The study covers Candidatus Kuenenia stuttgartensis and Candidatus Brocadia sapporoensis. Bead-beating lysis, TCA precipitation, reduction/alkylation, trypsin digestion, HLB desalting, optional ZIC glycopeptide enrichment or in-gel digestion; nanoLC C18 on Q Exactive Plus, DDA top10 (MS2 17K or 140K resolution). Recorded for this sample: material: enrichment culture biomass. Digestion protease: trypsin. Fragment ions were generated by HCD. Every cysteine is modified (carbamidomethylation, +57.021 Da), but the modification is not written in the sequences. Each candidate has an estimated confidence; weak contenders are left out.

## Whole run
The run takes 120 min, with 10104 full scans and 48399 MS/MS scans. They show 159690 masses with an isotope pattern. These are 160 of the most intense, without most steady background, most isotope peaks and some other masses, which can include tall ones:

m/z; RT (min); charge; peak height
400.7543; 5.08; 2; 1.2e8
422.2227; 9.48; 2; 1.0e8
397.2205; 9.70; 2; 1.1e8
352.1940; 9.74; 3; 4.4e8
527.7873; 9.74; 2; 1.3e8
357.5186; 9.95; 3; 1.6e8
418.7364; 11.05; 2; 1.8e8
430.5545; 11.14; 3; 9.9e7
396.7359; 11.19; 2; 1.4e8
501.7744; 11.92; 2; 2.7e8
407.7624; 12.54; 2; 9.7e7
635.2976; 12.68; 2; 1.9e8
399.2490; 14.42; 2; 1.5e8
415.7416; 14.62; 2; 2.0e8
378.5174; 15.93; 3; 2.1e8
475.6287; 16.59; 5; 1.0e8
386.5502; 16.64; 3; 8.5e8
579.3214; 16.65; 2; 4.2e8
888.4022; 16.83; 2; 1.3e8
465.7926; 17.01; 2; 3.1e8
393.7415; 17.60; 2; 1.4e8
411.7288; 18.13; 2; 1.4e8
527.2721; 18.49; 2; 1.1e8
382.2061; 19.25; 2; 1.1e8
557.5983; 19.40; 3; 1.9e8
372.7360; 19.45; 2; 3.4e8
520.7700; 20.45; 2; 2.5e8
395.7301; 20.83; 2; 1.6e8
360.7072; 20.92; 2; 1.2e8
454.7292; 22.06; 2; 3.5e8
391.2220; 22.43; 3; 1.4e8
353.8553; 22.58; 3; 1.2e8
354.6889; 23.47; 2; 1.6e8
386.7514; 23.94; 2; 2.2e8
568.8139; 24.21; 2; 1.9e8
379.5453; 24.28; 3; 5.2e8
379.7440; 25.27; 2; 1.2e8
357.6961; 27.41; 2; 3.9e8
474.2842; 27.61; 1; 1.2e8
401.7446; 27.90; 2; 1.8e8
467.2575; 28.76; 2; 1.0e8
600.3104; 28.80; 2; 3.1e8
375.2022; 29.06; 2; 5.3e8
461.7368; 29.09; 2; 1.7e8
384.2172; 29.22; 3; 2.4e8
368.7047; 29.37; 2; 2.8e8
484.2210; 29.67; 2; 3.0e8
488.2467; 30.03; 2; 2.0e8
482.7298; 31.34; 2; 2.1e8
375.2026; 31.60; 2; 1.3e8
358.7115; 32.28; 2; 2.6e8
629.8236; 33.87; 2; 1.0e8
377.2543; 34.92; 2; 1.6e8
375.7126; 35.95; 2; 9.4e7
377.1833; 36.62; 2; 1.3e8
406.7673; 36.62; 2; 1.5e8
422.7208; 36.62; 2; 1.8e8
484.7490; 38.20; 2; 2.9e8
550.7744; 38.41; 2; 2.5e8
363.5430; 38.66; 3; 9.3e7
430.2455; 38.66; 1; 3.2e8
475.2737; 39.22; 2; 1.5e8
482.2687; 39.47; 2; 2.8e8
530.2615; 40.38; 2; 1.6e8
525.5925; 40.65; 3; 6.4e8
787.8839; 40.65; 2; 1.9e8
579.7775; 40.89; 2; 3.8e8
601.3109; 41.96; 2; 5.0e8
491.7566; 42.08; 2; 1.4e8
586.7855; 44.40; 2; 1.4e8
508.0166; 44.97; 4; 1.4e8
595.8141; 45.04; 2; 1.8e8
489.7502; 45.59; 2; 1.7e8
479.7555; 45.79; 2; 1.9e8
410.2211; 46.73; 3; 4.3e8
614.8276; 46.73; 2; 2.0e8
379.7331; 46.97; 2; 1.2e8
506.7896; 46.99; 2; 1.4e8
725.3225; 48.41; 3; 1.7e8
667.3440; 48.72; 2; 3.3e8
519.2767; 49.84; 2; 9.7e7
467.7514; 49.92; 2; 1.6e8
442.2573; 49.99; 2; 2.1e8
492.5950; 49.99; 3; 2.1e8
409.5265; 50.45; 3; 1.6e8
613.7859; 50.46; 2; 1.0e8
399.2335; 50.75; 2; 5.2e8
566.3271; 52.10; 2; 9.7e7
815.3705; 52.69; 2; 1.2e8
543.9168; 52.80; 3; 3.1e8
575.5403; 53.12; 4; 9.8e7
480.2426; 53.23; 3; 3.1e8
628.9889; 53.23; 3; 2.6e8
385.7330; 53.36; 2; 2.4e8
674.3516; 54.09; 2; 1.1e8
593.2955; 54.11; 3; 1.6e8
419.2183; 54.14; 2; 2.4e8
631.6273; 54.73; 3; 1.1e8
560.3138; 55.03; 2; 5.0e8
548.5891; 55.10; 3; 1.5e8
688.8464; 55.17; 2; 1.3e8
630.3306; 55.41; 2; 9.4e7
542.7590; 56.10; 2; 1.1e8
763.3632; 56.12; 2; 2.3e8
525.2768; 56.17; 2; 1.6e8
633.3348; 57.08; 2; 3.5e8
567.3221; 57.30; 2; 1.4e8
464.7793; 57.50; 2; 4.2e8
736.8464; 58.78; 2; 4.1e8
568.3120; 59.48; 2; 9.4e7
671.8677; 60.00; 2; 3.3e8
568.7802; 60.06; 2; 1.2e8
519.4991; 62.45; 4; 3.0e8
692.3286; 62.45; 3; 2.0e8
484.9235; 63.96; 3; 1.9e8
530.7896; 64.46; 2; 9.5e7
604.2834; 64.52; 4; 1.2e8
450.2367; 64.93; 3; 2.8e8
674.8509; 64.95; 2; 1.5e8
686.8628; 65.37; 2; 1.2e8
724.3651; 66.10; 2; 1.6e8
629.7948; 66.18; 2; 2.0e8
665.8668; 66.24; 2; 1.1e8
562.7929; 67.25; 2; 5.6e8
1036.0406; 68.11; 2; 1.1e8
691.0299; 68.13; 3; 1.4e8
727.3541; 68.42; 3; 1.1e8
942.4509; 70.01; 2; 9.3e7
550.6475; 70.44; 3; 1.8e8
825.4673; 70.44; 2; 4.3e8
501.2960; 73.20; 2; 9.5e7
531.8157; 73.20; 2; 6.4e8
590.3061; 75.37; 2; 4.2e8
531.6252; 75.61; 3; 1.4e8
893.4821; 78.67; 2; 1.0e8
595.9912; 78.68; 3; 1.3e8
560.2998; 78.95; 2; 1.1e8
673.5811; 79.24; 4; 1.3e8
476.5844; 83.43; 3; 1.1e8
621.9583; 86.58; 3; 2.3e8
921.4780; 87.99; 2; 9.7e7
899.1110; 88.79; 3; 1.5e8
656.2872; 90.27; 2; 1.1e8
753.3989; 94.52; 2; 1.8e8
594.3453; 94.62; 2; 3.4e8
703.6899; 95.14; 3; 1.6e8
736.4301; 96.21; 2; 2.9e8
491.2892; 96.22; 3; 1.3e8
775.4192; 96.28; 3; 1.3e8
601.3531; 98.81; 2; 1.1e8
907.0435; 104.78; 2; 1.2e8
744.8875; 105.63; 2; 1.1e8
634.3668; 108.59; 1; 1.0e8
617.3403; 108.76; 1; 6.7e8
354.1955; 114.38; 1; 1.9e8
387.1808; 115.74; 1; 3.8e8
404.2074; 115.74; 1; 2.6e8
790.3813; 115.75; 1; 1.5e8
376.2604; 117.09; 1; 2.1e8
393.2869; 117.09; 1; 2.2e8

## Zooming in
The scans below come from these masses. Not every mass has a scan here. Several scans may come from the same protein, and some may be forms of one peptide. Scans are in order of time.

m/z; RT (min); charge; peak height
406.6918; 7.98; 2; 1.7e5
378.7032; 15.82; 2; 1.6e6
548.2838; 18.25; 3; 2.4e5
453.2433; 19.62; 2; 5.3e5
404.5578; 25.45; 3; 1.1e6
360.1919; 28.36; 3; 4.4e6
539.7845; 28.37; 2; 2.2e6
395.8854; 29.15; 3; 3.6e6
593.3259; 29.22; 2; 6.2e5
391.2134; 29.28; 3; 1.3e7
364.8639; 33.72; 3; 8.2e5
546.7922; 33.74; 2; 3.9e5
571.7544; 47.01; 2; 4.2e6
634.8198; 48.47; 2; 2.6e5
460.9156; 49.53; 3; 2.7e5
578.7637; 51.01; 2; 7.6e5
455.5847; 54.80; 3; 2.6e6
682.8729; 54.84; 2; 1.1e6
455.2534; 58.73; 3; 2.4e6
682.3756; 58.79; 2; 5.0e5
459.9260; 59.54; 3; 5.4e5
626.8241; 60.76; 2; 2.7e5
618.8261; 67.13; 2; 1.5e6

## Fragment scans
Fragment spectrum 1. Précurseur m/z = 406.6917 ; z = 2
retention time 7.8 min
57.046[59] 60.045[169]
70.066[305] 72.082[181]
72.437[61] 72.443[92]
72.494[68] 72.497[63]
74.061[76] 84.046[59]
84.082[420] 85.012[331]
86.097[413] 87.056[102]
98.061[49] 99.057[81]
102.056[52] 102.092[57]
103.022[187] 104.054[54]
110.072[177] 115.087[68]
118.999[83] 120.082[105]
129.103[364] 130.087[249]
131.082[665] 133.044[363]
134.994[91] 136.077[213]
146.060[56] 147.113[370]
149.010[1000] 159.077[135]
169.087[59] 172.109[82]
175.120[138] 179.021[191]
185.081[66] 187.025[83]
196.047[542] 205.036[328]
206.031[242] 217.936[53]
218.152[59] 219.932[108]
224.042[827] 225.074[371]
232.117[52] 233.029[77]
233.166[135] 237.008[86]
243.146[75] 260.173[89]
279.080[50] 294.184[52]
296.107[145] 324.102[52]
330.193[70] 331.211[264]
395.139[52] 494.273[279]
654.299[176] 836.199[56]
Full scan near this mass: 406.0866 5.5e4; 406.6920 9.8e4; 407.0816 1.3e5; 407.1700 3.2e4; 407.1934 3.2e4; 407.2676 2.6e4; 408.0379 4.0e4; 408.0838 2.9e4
Interpretation: SACYAAR[Methyl] [60%] or none of these [40%]
Source protein: S-adenosylmethionine synthase (metK, Q1PUK4, Kuenenia stuttgartiensis), if the peptide is right
Fragment ions: 260.17: y2+ | 331.21: y3+ | 494.27: y4+ | 654.30: y5+ | 159.08: b2+ | 172.11: y1-NH3+ | 243.15: y2-NH3+ | 60.05: a1+ | 131.08: a2+ | 133.04: immonium C(cam) | 136.08: immonium Y

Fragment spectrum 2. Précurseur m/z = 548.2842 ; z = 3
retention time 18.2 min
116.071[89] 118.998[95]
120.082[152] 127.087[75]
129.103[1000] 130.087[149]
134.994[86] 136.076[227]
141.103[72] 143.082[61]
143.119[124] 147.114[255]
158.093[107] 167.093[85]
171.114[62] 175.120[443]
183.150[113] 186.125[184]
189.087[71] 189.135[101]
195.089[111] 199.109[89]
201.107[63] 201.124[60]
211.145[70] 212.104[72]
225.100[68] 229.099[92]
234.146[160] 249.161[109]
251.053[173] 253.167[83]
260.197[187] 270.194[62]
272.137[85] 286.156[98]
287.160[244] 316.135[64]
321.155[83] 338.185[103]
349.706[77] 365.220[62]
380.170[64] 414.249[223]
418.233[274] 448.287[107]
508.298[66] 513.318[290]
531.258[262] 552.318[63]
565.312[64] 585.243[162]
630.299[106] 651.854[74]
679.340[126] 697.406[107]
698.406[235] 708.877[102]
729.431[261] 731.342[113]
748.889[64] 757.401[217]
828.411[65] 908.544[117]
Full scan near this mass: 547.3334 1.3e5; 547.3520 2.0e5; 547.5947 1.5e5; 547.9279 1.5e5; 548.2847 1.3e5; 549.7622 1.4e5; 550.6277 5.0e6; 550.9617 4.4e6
Interpretation: unidentified

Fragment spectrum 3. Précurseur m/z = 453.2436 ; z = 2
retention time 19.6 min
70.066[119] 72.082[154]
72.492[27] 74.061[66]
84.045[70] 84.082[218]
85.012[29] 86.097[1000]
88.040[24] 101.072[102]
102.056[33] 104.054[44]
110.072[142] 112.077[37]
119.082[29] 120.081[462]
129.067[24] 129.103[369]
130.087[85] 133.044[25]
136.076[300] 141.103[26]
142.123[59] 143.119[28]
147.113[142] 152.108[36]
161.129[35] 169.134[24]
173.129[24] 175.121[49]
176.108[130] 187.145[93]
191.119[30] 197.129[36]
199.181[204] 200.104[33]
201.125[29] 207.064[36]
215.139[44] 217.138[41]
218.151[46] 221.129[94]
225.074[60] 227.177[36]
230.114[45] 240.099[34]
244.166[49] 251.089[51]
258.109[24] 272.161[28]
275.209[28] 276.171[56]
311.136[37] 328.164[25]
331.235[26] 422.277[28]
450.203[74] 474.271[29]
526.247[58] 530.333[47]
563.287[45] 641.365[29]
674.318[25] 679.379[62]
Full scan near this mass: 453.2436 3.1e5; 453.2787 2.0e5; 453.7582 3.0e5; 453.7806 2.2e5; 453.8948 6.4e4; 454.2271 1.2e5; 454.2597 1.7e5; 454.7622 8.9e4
Interpretation: LTQICE[Methyl]K [60%] or none of these [40%]
Source protein: S-adenosylmethionine synthase (metK, Q1PUK4, Kuenenia stuttgartiensis), if the peptide is right
Fragment ions: 147.11: y1+ | 450.20: y3+ | 563.29: y4+ | 215.14: b2+ | 129.10: y1-H2O+ | 130.09: y1-NH3+ | 272.16: y2-H2O+ | 674.32: y5-NH3+ | 197.13: b2-H2O+ | 187.15: a2+ | 74.06: immonium T | 84.05: immonium Q-NH3 | 84.08: immonium K-NH3 | 86.10: immonium L/I | 101.07: immonium Q | 133.04: immonium C(cam)

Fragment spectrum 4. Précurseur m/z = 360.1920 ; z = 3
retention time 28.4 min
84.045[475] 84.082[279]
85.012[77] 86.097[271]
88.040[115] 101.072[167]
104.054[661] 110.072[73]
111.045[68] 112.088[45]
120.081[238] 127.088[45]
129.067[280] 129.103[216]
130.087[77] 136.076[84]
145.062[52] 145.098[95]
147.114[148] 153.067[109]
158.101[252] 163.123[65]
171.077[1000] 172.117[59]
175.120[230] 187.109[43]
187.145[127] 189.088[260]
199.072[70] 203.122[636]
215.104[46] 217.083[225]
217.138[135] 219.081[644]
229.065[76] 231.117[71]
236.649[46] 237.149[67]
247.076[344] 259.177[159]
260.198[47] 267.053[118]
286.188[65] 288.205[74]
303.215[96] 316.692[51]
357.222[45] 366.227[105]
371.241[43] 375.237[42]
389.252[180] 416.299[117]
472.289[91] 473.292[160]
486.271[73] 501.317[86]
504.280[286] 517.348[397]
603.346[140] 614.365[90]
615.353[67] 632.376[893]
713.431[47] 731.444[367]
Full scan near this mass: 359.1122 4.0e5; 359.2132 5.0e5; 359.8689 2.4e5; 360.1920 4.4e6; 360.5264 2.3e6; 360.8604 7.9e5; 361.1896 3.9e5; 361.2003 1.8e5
Interpretation: TDMVDTLRK [99%]
Source protein: S-adenosylmethionine synthase (metK, Q1PUK4, Kuenenia stuttgartiensis)
Fragment ions: 147.11: y1+ | 303.22: y2+ | 416.30: y3+ | 517.35: y4+ | 259.18: y4++ | 632.38: y5+ | 316.69: y5++ | 731.44: y6+ | 366.23: y6++ | 217.08: b2+ | 129.10: y1-H2O+ | 130.09: y1-NH3+ | 286.19: y2-NH3+ | 614.37: y5-H2O+ | 615.35: y5-NH3+ | 713.43: y6-H2O+ | 357.22: y6-H2O++ | 199.07: b2-H2O+ | 189.09: a2+ | 371.24: int(TLR) | 486.27: int(DTLR) | 84.08: immonium K-NH3 | 86.10: immonium L/I | 88.04: immonium D | 104.05: immonium M | 112.09: immonium R-NH3

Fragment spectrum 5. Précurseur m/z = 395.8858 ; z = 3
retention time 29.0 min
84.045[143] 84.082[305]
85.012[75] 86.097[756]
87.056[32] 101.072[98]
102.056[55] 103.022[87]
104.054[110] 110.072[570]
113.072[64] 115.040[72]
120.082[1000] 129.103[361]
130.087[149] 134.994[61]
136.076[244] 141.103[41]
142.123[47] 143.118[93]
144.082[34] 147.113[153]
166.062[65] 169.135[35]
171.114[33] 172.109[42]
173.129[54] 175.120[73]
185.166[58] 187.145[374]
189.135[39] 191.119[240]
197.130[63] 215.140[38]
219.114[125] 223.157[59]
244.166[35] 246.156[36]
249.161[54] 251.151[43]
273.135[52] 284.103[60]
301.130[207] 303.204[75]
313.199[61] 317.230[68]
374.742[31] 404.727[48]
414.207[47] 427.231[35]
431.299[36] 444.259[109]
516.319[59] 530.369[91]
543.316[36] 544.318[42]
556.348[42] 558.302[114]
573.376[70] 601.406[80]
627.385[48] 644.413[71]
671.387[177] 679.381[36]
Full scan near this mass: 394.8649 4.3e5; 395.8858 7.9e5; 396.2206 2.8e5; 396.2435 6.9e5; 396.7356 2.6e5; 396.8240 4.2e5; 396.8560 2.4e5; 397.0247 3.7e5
Interpretation: TIYHINPTGR[Methyl] [75%] or none of these [25%]
Source protein: S-adenosylmethionine synthase (metK, Q1PUK4, Kuenenia stuttgartiensis), if the peptide is right
Fragment ions: 189.14: y1+ | 246.16: y2+ | 444.26: y4+ | 558.30: y5+ | 671.39: y6+ | 404.73: y7++ | 215.14: b2+ | 172.11: y1-NH3+ | 427.23: y4-NH3+ | 197.13: b2-H2O+ | 187.15: a2+ | 86.10: immonium L/I | 87.06: immonium N | 110.07: immonium H | 136.08: immonium Y

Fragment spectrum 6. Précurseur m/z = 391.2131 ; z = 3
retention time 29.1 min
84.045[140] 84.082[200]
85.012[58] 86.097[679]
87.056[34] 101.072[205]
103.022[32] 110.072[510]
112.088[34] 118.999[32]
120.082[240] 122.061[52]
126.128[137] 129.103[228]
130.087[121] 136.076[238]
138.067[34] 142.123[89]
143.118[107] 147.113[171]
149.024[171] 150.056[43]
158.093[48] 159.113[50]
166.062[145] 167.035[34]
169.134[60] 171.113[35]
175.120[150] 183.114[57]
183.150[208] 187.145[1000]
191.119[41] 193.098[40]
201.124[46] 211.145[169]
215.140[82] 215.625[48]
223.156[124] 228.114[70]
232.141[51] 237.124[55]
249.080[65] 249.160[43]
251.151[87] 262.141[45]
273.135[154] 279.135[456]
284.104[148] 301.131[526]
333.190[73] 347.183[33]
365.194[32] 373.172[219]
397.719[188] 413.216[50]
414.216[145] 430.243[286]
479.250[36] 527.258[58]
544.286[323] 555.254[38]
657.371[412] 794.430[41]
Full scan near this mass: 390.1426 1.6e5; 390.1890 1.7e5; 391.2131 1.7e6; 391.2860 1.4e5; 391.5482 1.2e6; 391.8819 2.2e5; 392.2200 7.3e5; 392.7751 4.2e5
Interpretation: TIYHINPTGR [99%]
Source protein: S-adenosylmethionine synthase (metK, Q1PUK4, Kuenenia stuttgartiensis)
Fragment ions: 175.12: y1+ | 232.14: y2+ | 333.19: y3+ | 430.24: y4+ | 215.63: y4++ | 544.29: y5+ | 657.37: y6+ | 794.43: y7+ | 397.72: y7++ | 479.25: y8++ | 215.14: b2+ | 158.09: y1-NH3+ | 413.22: y4-NH3+ | 527.26: y5-NH3+ | 187.15: a2+ | 223.16: int(HI-CO) | 251.15: int(HI) | 273.14: int(YH-CO) | 301.13: int(YH) | 365.19: int(HIN) | 414.22: int(IYH) | 86.10: immonium L/I | 87.06: immonium N | 110.07: immonium H | 112.09: immonium R-NH3 | 136.08: immonium Y

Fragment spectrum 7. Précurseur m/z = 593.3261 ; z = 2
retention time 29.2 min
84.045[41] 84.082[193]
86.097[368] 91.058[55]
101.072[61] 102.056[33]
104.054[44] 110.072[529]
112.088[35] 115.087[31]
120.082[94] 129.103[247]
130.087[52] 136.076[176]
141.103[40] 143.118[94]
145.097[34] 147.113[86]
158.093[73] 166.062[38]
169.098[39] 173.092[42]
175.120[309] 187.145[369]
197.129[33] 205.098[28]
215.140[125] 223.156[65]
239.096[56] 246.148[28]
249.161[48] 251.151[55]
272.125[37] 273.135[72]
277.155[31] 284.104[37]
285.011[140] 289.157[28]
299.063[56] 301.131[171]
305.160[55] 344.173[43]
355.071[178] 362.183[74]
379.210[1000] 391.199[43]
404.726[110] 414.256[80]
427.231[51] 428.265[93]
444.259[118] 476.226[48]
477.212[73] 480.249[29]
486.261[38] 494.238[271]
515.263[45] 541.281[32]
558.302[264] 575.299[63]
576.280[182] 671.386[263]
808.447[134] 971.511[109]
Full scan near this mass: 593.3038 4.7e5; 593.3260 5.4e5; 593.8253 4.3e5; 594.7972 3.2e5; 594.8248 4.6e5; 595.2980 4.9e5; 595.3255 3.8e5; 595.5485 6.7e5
Interpretation: no reliable match

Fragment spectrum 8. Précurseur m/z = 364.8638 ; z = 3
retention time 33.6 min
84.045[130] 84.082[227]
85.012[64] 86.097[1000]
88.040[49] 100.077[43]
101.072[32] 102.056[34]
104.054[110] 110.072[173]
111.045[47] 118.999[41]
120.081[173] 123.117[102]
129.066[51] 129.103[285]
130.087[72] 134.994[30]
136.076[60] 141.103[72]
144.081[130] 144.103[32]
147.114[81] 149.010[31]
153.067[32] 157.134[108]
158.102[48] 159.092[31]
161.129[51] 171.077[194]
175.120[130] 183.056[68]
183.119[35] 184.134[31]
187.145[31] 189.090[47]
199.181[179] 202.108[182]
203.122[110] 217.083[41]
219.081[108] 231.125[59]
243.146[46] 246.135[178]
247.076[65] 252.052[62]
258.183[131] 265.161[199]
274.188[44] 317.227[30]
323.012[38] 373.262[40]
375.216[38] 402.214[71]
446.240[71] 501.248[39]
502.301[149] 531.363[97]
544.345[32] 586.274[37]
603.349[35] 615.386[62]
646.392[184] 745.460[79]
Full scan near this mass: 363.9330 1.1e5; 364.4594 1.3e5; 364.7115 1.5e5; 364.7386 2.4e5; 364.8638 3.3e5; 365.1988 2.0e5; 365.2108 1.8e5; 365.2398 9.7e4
Compared with scan 4, the neutral mass is about 14.02 Da heavier. Shared peaks include that scan's b2+ and y1+. Moved by the same mass: scan 4's y2+ to 317.23, y4+ to 531.36, y5+ to 646.39, y6+ to 745.46.
Interpretation: TDMVDTLR[Methyl]K [75%] or none of these [25%]
Source protein: S-adenosylmethionine synthase (metK, Q1PUK4, Kuenenia stuttgartiensis), if the peptide is right
Fragment ions: 147.11: y1+ | 317.23: y2+ | 531.36: y4+ | 646.39: y5+ | 745.46: y6+ | 217.08: b2+ | 129.10: y1-H2O+ | 130.09: y1-NH3+ | 189.09: a2+ | 84.08: immonium K-NH3 | 86.10: immonium L/I | 88.04: immonium D | 104.05: immonium M

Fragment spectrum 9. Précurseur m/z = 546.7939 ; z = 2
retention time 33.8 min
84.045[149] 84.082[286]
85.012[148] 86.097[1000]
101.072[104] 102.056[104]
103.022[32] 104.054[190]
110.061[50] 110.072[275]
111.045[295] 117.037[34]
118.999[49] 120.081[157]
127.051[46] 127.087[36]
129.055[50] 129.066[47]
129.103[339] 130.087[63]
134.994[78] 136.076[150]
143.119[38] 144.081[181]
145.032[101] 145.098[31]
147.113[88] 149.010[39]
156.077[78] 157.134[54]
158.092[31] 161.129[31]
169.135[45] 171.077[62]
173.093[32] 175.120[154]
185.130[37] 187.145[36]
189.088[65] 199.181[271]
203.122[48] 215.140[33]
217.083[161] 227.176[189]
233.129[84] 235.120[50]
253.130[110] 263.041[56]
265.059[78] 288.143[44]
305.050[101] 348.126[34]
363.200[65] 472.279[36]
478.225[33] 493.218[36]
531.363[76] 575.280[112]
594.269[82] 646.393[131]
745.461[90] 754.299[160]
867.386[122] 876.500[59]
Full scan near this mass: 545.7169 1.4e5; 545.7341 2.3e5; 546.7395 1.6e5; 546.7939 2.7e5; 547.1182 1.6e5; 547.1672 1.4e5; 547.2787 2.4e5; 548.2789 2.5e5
Compared with scan 4, the neutral mass is about 14.02 Da heavier. Shared peaks include scan 4's b2+ and y1+. Shifted by that mass: scan 4's y4+ to 531.36, y5+ to 646.39, y6+ to 745.46.
Interpretation: TDMVDTLR[Methyl]K [70%] or none of these [30%]
Source protein: S-adenosylmethionine synthase (metK, Q1PUK4, Kuenenia stuttgartiensis), if the peptide is right
Fragment ions: 147.11: y1+ | 531.36: y4+ | 646.39: y5+ | 745.46: y6+ | 876.50: y7+ | 217.08: b2+ | 348.13: b3+ | 129.10: y1-H2O+ | 130.09: y1-NH3+ | 189.09: a2+ | 84.08: immonium K-NH3 | 86.10: immonium L/I | 104.05: immonium M

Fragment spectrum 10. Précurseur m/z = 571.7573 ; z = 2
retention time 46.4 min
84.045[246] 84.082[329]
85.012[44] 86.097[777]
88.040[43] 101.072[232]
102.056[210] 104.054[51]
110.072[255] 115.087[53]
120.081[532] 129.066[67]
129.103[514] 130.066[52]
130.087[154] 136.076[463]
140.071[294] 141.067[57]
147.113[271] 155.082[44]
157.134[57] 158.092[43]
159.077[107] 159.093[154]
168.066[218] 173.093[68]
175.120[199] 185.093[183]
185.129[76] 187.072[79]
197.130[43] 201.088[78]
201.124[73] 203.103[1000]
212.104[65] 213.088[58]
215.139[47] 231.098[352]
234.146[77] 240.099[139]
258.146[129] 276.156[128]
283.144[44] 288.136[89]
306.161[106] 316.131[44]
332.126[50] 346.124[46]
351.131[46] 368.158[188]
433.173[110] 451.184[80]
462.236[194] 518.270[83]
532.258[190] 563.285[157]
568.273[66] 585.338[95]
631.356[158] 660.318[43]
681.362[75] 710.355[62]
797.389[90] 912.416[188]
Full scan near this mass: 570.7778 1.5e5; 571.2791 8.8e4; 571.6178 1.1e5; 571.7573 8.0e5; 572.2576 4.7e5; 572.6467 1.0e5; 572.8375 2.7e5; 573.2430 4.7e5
Interpretation: TEDSFTWEK [99%]
Source protein: S-adenosylmethionine synthase (metK, Q1PUK4, Kuenenia stuttgartiensis)
Fragment ions: 147.11: y1+ | 276.16: y2+ | 462.24: y3+ | 563.29: y4+ | 710.36: y5+ | 797.39: y6+ | 912.42: y7+ | 231.10: b2+ | 346.12: b3+ | 129.10: y1-H2O+ | 130.09: y1-NH3+ | 258.15: y2-H2O+ | 213.09: b2-H2O+ | 203.10: a2+ | 451.18: int(DSFT) | 84.05: immonium E-H2O | 84.08: immonium K-NH3 | 88.04: immonium D | 102.06: immonium E | 120.08: immonium F | 159.09: immonium W

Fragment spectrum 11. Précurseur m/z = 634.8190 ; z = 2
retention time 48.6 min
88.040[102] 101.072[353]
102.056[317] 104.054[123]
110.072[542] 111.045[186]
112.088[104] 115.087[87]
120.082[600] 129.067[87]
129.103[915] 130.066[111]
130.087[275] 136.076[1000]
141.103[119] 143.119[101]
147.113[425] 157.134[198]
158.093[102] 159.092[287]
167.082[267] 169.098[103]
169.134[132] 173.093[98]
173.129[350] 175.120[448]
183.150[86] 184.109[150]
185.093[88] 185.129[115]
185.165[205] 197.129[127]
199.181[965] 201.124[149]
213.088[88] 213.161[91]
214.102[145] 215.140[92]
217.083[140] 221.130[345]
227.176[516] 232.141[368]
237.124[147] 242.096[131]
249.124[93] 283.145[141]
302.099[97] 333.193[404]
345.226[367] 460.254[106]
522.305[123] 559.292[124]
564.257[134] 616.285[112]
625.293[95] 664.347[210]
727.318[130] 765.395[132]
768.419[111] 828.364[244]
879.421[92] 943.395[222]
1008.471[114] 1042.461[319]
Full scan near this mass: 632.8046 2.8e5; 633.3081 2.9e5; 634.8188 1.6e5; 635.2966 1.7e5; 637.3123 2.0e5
Interpretation: IIVDTYGGW[Dioxidation]GR [85%] or none of these [15%]
Source protein: S-adenosylmethionine synthase (metK, Q1PUK4, Kuenenia stuttgartiensis)
Fragment ions: 175.12: y1+ | 232.14: y2+ | 564.26: y5+ | 727.32: y6+ | 828.36: y7+ | 943.40: y8+ | 1042.46: y9+ | 227.18: b2+ | 158.09: y1-NH3+ | 199.18: a2+ | 88.04: immonium D | 112.09: immonium R-NH3 | 136.08: immonium Y | 159.09: immonium W

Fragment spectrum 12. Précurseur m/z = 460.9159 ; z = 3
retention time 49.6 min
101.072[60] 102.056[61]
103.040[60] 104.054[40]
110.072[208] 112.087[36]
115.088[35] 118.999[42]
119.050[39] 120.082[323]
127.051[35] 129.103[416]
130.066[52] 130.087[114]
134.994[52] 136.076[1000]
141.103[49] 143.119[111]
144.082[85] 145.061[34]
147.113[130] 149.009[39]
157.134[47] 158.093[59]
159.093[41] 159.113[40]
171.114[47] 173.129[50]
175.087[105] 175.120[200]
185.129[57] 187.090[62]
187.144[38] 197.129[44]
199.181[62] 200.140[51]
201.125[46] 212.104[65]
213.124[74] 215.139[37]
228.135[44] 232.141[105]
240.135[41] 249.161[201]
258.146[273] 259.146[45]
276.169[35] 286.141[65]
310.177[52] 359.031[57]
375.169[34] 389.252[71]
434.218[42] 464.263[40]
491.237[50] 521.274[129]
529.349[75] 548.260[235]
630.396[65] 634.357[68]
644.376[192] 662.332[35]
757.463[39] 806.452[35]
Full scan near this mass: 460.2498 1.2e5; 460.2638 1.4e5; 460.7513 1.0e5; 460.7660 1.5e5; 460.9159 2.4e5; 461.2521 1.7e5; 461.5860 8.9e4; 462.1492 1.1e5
Interpretation: KIIVDTYGGW[Oxidation]GR [40%] or none of these [60%]
Source protein: S-adenosylmethionine synthase (metK, Q1PUK4, Kuenenia stuttgartiensis), if the peptide is right
Fragment ions: 175.12: y1+ | 232.14: y2+ | 434.22: y3+ | 491.24: y4+ | 548.26: y5+ | 158.09: y1-NH3+ | 112.09: immonium R-NH3 | 136.08: immonium Y | 159.09: immonium W

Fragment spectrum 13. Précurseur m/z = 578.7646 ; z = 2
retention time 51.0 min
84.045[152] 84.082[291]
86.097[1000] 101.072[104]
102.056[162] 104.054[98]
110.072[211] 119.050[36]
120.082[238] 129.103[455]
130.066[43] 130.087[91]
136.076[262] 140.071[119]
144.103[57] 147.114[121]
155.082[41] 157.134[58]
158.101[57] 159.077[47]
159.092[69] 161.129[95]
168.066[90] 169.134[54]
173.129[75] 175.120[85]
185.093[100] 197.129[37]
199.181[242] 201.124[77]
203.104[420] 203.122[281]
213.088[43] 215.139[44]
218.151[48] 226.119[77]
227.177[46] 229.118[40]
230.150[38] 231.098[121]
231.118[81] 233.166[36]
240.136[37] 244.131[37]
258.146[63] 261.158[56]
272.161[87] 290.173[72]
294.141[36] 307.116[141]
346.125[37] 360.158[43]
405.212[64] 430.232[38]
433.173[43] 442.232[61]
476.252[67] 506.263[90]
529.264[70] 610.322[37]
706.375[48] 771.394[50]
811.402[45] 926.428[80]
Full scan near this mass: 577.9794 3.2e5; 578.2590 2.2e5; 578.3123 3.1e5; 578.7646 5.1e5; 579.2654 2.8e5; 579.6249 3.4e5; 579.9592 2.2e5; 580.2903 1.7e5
Against scan 10, the neutral mass is about 14.01 Da heavier. Recurring here: scan 10's b2+, b3+ and y1+. Moved by the same mass: that scan's y2+ to 290.17, y3+ to 476.25, y6+ to 811.40, y7+ to 926.43.
Interpretation: TEDSFTWE[Methyl]K [75%] or none of these [25%]
Source protein: S-adenosylmethionine synthase (metK, Q1PUK4, Kuenenia stuttgartiensis), if the peptide is right
Fragment ions: 147.11: y1+ | 290.17: y2+ | 476.25: y3+ | 811.40: y6+ | 926.43: y7+ | 231.10: b2+ | 346.13: b3+ | 129.10: y1-H2O+ | 130.09: y1-NH3+ | 272.16: y2-H2O+ | 213.09: b2-H2O+ | 203.10: a2+ | 84.05: immonium E-H2O | 84.08: immonium K-NH3 | 102.06: immonium E | 120.08: immonium F | 159.09: immonium W

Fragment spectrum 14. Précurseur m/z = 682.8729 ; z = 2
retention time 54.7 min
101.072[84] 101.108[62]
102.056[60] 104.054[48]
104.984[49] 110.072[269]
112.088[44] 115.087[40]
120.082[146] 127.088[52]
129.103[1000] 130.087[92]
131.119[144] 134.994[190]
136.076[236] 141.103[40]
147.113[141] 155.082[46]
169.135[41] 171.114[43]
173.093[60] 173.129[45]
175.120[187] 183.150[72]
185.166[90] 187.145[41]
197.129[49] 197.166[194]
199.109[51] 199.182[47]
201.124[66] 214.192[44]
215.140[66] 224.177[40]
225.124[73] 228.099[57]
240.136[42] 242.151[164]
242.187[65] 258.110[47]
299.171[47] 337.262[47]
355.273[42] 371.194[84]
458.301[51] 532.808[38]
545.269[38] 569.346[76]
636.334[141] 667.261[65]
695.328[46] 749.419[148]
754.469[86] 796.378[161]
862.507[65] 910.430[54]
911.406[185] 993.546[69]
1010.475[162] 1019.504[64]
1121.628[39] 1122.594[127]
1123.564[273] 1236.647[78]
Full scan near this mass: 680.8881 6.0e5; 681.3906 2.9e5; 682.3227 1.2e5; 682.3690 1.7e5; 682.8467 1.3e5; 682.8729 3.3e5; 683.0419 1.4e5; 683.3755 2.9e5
Interpretation: KIIVDTYGGWGR [99%]
Source protein: S-adenosylmethionine synthase (metK, Q1PUK4, Kuenenia stuttgartiensis)
Fragment ions: 175.12: y1+ | 695.33: y6+ | 796.38: y7+ | 911.41: y8+ | 1010.48: y9+ | 1123.56: y10+ | 1236.65: y11+ | 242.19: b2+ | 355.27: b3+ | 224.18: b2-H2O+ | 337.26: b3-H2O+ | 101.11: a1+ | 214.19: a2+ | 112.09: immonium R-NH3 | 136.08: immonium Y

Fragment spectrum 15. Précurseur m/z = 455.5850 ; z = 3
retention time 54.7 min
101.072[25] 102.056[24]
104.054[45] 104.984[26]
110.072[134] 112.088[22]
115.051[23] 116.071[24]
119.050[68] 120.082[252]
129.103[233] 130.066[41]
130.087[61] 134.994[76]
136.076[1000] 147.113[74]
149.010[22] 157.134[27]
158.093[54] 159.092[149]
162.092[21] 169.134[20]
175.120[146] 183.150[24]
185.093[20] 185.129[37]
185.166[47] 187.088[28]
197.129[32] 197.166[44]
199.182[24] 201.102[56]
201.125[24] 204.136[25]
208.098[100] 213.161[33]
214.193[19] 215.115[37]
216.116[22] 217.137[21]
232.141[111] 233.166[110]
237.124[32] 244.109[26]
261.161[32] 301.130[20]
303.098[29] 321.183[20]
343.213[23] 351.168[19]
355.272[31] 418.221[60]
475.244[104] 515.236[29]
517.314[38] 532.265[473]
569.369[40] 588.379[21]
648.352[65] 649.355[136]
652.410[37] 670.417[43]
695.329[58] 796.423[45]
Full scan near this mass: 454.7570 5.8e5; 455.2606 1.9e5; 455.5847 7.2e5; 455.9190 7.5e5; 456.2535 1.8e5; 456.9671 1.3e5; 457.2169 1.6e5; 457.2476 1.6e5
Same neutral mass as scan 14, in a different charge state and at about the same time. The peaks in common include that scan's b3+, y1+ and y6+.
Interpretation: KIIVDTYGGWGR [99%]
Source protein: S-adenosylmethionine synthase (metK, Q1PUK4, Kuenenia stuttgartiensis)
Fragment ions: 175.12: y1+ | 232.14: y2+ | 418.22: y3+ | 475.24: y4+ | 532.27: y5+ | 695.33: y6+ | 355.27: b3+ | 569.37: b5+ | 670.42: b6+ | 158.09: y1-NH3+ | 215.12: y2-NH3+ | 201.10: y3-NH3++ | 515.24: y5-NH3+ | 169.13: b3-H2O++ | 652.41: b6-H2O+ | 214.19: a2+ | 115.05: int(GG) | 185.17: int(IV-CO) | 213.16: int(IV) | 216.12: int(GW-CO) | 244.11: int(GW) | 301.13: int(GGW) | 112.09: immonium R-NH3 | 136.08: immonium Y | 159.09: immonium W

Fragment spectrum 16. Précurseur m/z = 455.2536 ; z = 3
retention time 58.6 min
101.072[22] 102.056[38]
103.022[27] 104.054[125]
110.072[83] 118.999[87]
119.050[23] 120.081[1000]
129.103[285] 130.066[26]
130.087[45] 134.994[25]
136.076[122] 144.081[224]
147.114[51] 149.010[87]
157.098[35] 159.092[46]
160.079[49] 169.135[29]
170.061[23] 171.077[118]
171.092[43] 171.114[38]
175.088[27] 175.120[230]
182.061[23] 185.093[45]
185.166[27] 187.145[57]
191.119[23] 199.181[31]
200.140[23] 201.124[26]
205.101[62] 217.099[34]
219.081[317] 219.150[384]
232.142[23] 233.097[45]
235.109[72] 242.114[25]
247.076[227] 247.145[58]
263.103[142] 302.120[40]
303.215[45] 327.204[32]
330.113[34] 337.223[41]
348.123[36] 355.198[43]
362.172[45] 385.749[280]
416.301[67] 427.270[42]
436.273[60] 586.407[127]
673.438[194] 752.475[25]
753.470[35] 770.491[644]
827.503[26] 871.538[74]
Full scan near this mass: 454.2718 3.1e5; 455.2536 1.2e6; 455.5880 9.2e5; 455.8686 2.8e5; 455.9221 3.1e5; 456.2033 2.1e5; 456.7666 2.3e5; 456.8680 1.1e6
Interpretation: VFDMTPSGIIKR [99%]
Source protein: S-adenosylmethionine synthase (metK, Q1PUK4, Kuenenia stuttgartiensis)
Fragment ions: 175.12: y1+ | 303.22: y2+ | 416.30: y3+ | 586.41: y5+ | 673.44: y6+ | 337.22: y6++ | 770.49: y7+ | 385.75: y7++ | 871.54: y8+ | 436.27: y8++ | 247.15: b2+ | 362.17: b3+ | 200.14: y3-NH3++ | 752.48: y7-H2O+ | 753.47: y7-NH3+ | 427.27: y8-H2O++ | 219.15: a2+ | 157.10: int(PS-CO) | 171.11: int(GI) | 185.09: int(PS) | 205.10: int(MT-CO) | 219.08: int(DM-CO) | 233.10: int(MT) | 235.11: int(FD-CO) | 242.11: int(PSG) | 247.08: int(DM) | 263.10: int(FD) | 330.11: int(DMT-H2O) | 348.12: int(DMT) | 355.20: int(PSGI) | 104.05: immonium M | 120.08: immonium F

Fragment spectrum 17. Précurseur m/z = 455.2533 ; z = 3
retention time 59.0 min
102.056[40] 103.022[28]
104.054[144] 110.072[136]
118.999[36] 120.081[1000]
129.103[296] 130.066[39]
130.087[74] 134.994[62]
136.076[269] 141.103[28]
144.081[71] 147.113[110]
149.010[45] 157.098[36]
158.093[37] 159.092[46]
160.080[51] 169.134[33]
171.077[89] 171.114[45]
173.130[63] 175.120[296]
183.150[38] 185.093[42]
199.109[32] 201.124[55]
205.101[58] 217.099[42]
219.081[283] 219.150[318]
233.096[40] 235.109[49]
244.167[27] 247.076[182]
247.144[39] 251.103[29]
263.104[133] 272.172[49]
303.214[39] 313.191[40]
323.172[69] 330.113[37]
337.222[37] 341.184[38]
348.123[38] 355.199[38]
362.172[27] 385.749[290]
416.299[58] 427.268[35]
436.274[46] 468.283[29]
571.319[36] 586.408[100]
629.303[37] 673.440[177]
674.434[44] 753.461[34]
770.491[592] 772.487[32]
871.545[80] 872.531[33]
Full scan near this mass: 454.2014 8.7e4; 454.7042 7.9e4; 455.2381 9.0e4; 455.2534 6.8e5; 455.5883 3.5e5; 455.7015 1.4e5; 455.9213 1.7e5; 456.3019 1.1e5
The same precursor as scan 16 and at about the same time. The peaks in common include scan 16's y3+, y5+, y6+, y6++, y7+, y7++, y8+ and y8++.
Interpretation: VFDMTPSGIIKR [99%]
Source protein: S-adenosylmethionine synthase (metK, Q1PUK4, Kuenenia stuttgartiensis)
Fragment ions: 175.12: y1+ | 303.21: y2+ | 416.30: y3+ | 586.41: y5+ | 673.44: y6+ | 337.22: y6++ | 770.49: y7+ | 385.75: y7++ | 871.55: y8+ | 436.27: y8++ | 247.14: b2+ | 362.17: b3+ | 158.09: y1-NH3+ | 753.46: y7-NH3+ | 427.27: y8-H2O++ | 219.15: a2+ | 157.10: int(PS-CO) | 171.11: int(GI) | 185.09: int(PS) | 199.11: int(TP) | 205.10: int(MT-CO) | 219.08: int(DM-CO) | 233.10: int(MT) | 235.11: int(FD-CO) | 247.08: int(DM) | 263.10: int(FD) | 330.11: int(DMT-H2O) | 348.12: int(DMT) | 355.20: int(PSGI) | 468.28: int(PSGII) | 104.05: immonium M | 120.08: immonium F

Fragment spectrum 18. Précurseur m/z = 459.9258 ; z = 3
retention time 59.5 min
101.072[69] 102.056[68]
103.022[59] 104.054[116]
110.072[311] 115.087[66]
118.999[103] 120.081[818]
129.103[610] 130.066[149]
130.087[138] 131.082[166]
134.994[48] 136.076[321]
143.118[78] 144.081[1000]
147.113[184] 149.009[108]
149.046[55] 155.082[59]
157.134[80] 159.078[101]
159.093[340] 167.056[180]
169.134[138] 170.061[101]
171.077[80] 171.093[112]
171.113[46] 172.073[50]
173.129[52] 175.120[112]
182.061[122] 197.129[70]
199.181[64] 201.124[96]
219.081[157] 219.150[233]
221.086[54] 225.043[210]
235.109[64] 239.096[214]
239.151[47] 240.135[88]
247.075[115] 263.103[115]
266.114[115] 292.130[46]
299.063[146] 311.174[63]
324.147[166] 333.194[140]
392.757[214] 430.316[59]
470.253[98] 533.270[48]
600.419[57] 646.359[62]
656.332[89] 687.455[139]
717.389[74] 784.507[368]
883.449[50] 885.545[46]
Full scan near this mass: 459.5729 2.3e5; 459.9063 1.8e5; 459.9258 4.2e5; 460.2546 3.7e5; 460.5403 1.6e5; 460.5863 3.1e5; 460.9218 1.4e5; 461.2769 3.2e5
Relative to scan 16, this peptide measures about 14.02 Da heavier. Shared peaks include that scan's y1+. Shifted by that mass, divided by the ion's charge: scan 16's y3+ to 430.32, y5+ to 600.42, y6+ to 687.46, y7+ to 784.51, y7++ to 392.76.
Interpretation: VFDMTPSGIIK[Methyl]R [70%] or none of these [30%]
Source protein: S-adenosylmethionine synthase (metK, Q1PUK4, Kuenenia stuttgartiensis), if the peptide is right
Fragment ions: 175.12: y1+ | 430.32: y3+ | 600.42: y5+ | 687.46: y6+ | 784.51: y7+ | 392.76: y7++ | 219.15: a2+ | 104.05: immonium M | 120.08: immonium F

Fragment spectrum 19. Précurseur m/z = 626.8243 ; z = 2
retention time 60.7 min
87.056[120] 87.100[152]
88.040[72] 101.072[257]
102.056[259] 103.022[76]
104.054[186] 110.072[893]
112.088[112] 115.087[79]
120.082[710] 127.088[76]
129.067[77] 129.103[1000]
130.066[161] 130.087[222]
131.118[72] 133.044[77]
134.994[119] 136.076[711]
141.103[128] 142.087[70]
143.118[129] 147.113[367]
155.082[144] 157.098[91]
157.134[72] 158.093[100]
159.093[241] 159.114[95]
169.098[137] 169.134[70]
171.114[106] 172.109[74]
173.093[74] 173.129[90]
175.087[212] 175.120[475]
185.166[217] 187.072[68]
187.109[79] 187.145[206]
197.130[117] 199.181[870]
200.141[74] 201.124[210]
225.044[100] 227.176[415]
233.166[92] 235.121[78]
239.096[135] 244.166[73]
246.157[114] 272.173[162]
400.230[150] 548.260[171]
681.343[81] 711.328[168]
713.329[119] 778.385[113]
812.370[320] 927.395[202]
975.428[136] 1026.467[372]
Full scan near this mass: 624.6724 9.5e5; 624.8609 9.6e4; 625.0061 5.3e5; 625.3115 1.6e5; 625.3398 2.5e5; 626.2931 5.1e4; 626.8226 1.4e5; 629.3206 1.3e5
Compared with scan 11, this peptide measures about 15.99 Da lighter. The peaks in common include that scan's b2+ and y1+. Moved by the same mass: that scan's y5+ to 548.26, y6+ to 711.33, y7+ to 812.37, y8+ to 927.40, y9+ to 1026.47.
Interpretation: IIVDTYGGW[Oxidation]GR [70%] or none of these [30%]
Source protein: S-adenosylmethionine synthase (metK, Q1PUK4, Kuenenia stuttgartiensis), if the peptide is right
Fragment ions: 175.12: y1+ | 548.26: y5+ | 711.33: y6+ | 812.37: y7+ | 927.40: y8+ | 1026.47: y9+ | 227.18: b2+ | 158.09: y1-NH3+ | 199.18: a2+ | 88.04: immonium D | 112.09: immonium R-NH3 | 136.08: immonium Y | 159.09: immonium W

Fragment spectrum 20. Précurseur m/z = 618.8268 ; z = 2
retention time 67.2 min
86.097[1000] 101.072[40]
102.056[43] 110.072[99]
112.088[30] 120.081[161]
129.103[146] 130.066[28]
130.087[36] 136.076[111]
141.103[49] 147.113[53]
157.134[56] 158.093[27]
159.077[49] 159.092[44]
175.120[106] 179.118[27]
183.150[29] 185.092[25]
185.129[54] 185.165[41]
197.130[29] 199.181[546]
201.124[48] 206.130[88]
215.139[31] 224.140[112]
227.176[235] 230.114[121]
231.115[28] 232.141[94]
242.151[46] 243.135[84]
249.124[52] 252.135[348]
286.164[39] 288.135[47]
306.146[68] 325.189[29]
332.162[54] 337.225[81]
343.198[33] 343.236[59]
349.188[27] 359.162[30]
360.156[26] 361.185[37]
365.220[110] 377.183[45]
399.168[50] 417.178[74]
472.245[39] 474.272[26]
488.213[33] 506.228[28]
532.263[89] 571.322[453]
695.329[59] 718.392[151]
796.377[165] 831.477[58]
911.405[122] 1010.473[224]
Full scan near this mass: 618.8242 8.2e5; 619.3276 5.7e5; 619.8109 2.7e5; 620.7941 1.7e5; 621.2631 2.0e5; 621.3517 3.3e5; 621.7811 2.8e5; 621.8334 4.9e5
Relative to scan 11, this peptide measures about 31.98 Da lighter. The peaks in common include scan 11's b2+, y1+ and y2+. Shifted by that mass: scan 11's y5+ to 532.26, y6+ to 695.33, y7+ to 796.38, y8+ to 911.41, y9+ to 1010.47.
Interpretation: IIVDTYGGWGR [99%]
Source protein: S-adenosylmethionine synthase (metK, Q1PUK4, Kuenenia stuttgartiensis)
Fragment ions: 175.12: y1+ | 232.14: y2+ | 532.26: y5+ | 695.33: y6+ | 796.38: y7+ | 911.41: y8+ | 1010.47: y9+ | 227.18: b2+ | 158.09: y1-NH3+ | 199.18: a2+ | 86.10: immonium L/I | 112.09: immonium R-NH3 | 136.08: immonium Y | 159.09: immonium W

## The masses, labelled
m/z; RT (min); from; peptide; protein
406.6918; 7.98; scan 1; SACYAAR[Methyl] (uncertain); metK, if the peptide is right
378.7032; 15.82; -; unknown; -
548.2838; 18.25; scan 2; unknown; -
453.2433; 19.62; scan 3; LTQICE[Methyl]K (uncertain); metK, if the peptide is right
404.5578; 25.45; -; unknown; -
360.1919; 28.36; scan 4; TDMVDTLRK; metK
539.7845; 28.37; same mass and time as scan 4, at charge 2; TDMVDTLRK; metK
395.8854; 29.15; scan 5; TIYHINPTGR[Methyl] (uncertain); metK, if the peptide is right
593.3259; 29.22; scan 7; unknown; -
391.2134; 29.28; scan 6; TIYHINPTGR; metK
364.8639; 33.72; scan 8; TDMVDTLR[Methyl]K (uncertain); metK, if the peptide is right
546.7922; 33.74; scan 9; TDMVDTLR[Methyl]K (uncertain); metK, if the peptide is right
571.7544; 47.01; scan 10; TEDSFTWEK; metK
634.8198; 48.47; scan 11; IIVDTYGGW[Dioxidation]GR; metK
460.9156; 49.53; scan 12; KIIVDTYGGW[Oxidation]GR (only a guess); metK, if the peptide is right
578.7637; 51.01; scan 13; TEDSFTWE[Methyl]K (uncertain); metK, if the peptide is right
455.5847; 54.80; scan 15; KIIVDTYGGWGR; metK
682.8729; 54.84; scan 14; KIIVDTYGGWGR; metK
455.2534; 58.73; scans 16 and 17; VFDMTPSGIIKR; metK
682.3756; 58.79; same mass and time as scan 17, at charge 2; VFDMTPSGIIKR; metK
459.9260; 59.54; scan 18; VFDMTPSGIIK[Methyl]R (uncertain); metK, if the peptide is right
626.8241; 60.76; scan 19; IIVDTYGGW[Oxidation]GR (uncertain); metK, if the peptide is right
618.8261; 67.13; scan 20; IIVDTYGGWGR; metK

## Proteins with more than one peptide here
- Scans 4, 6, 10, 11, 14, 15, 16, 17 and 20: 6 peptides of S-adenosylmethionine synthase (metK, Q1PUK4, Kuenenia stuttgartiensis). These scans cover residues 224-233, 249-260, 336-347 and 367-384 of its 388 residues. Scans 1, 3, 5, 8, 9, 12, 13, 18 and 19 may belong here too.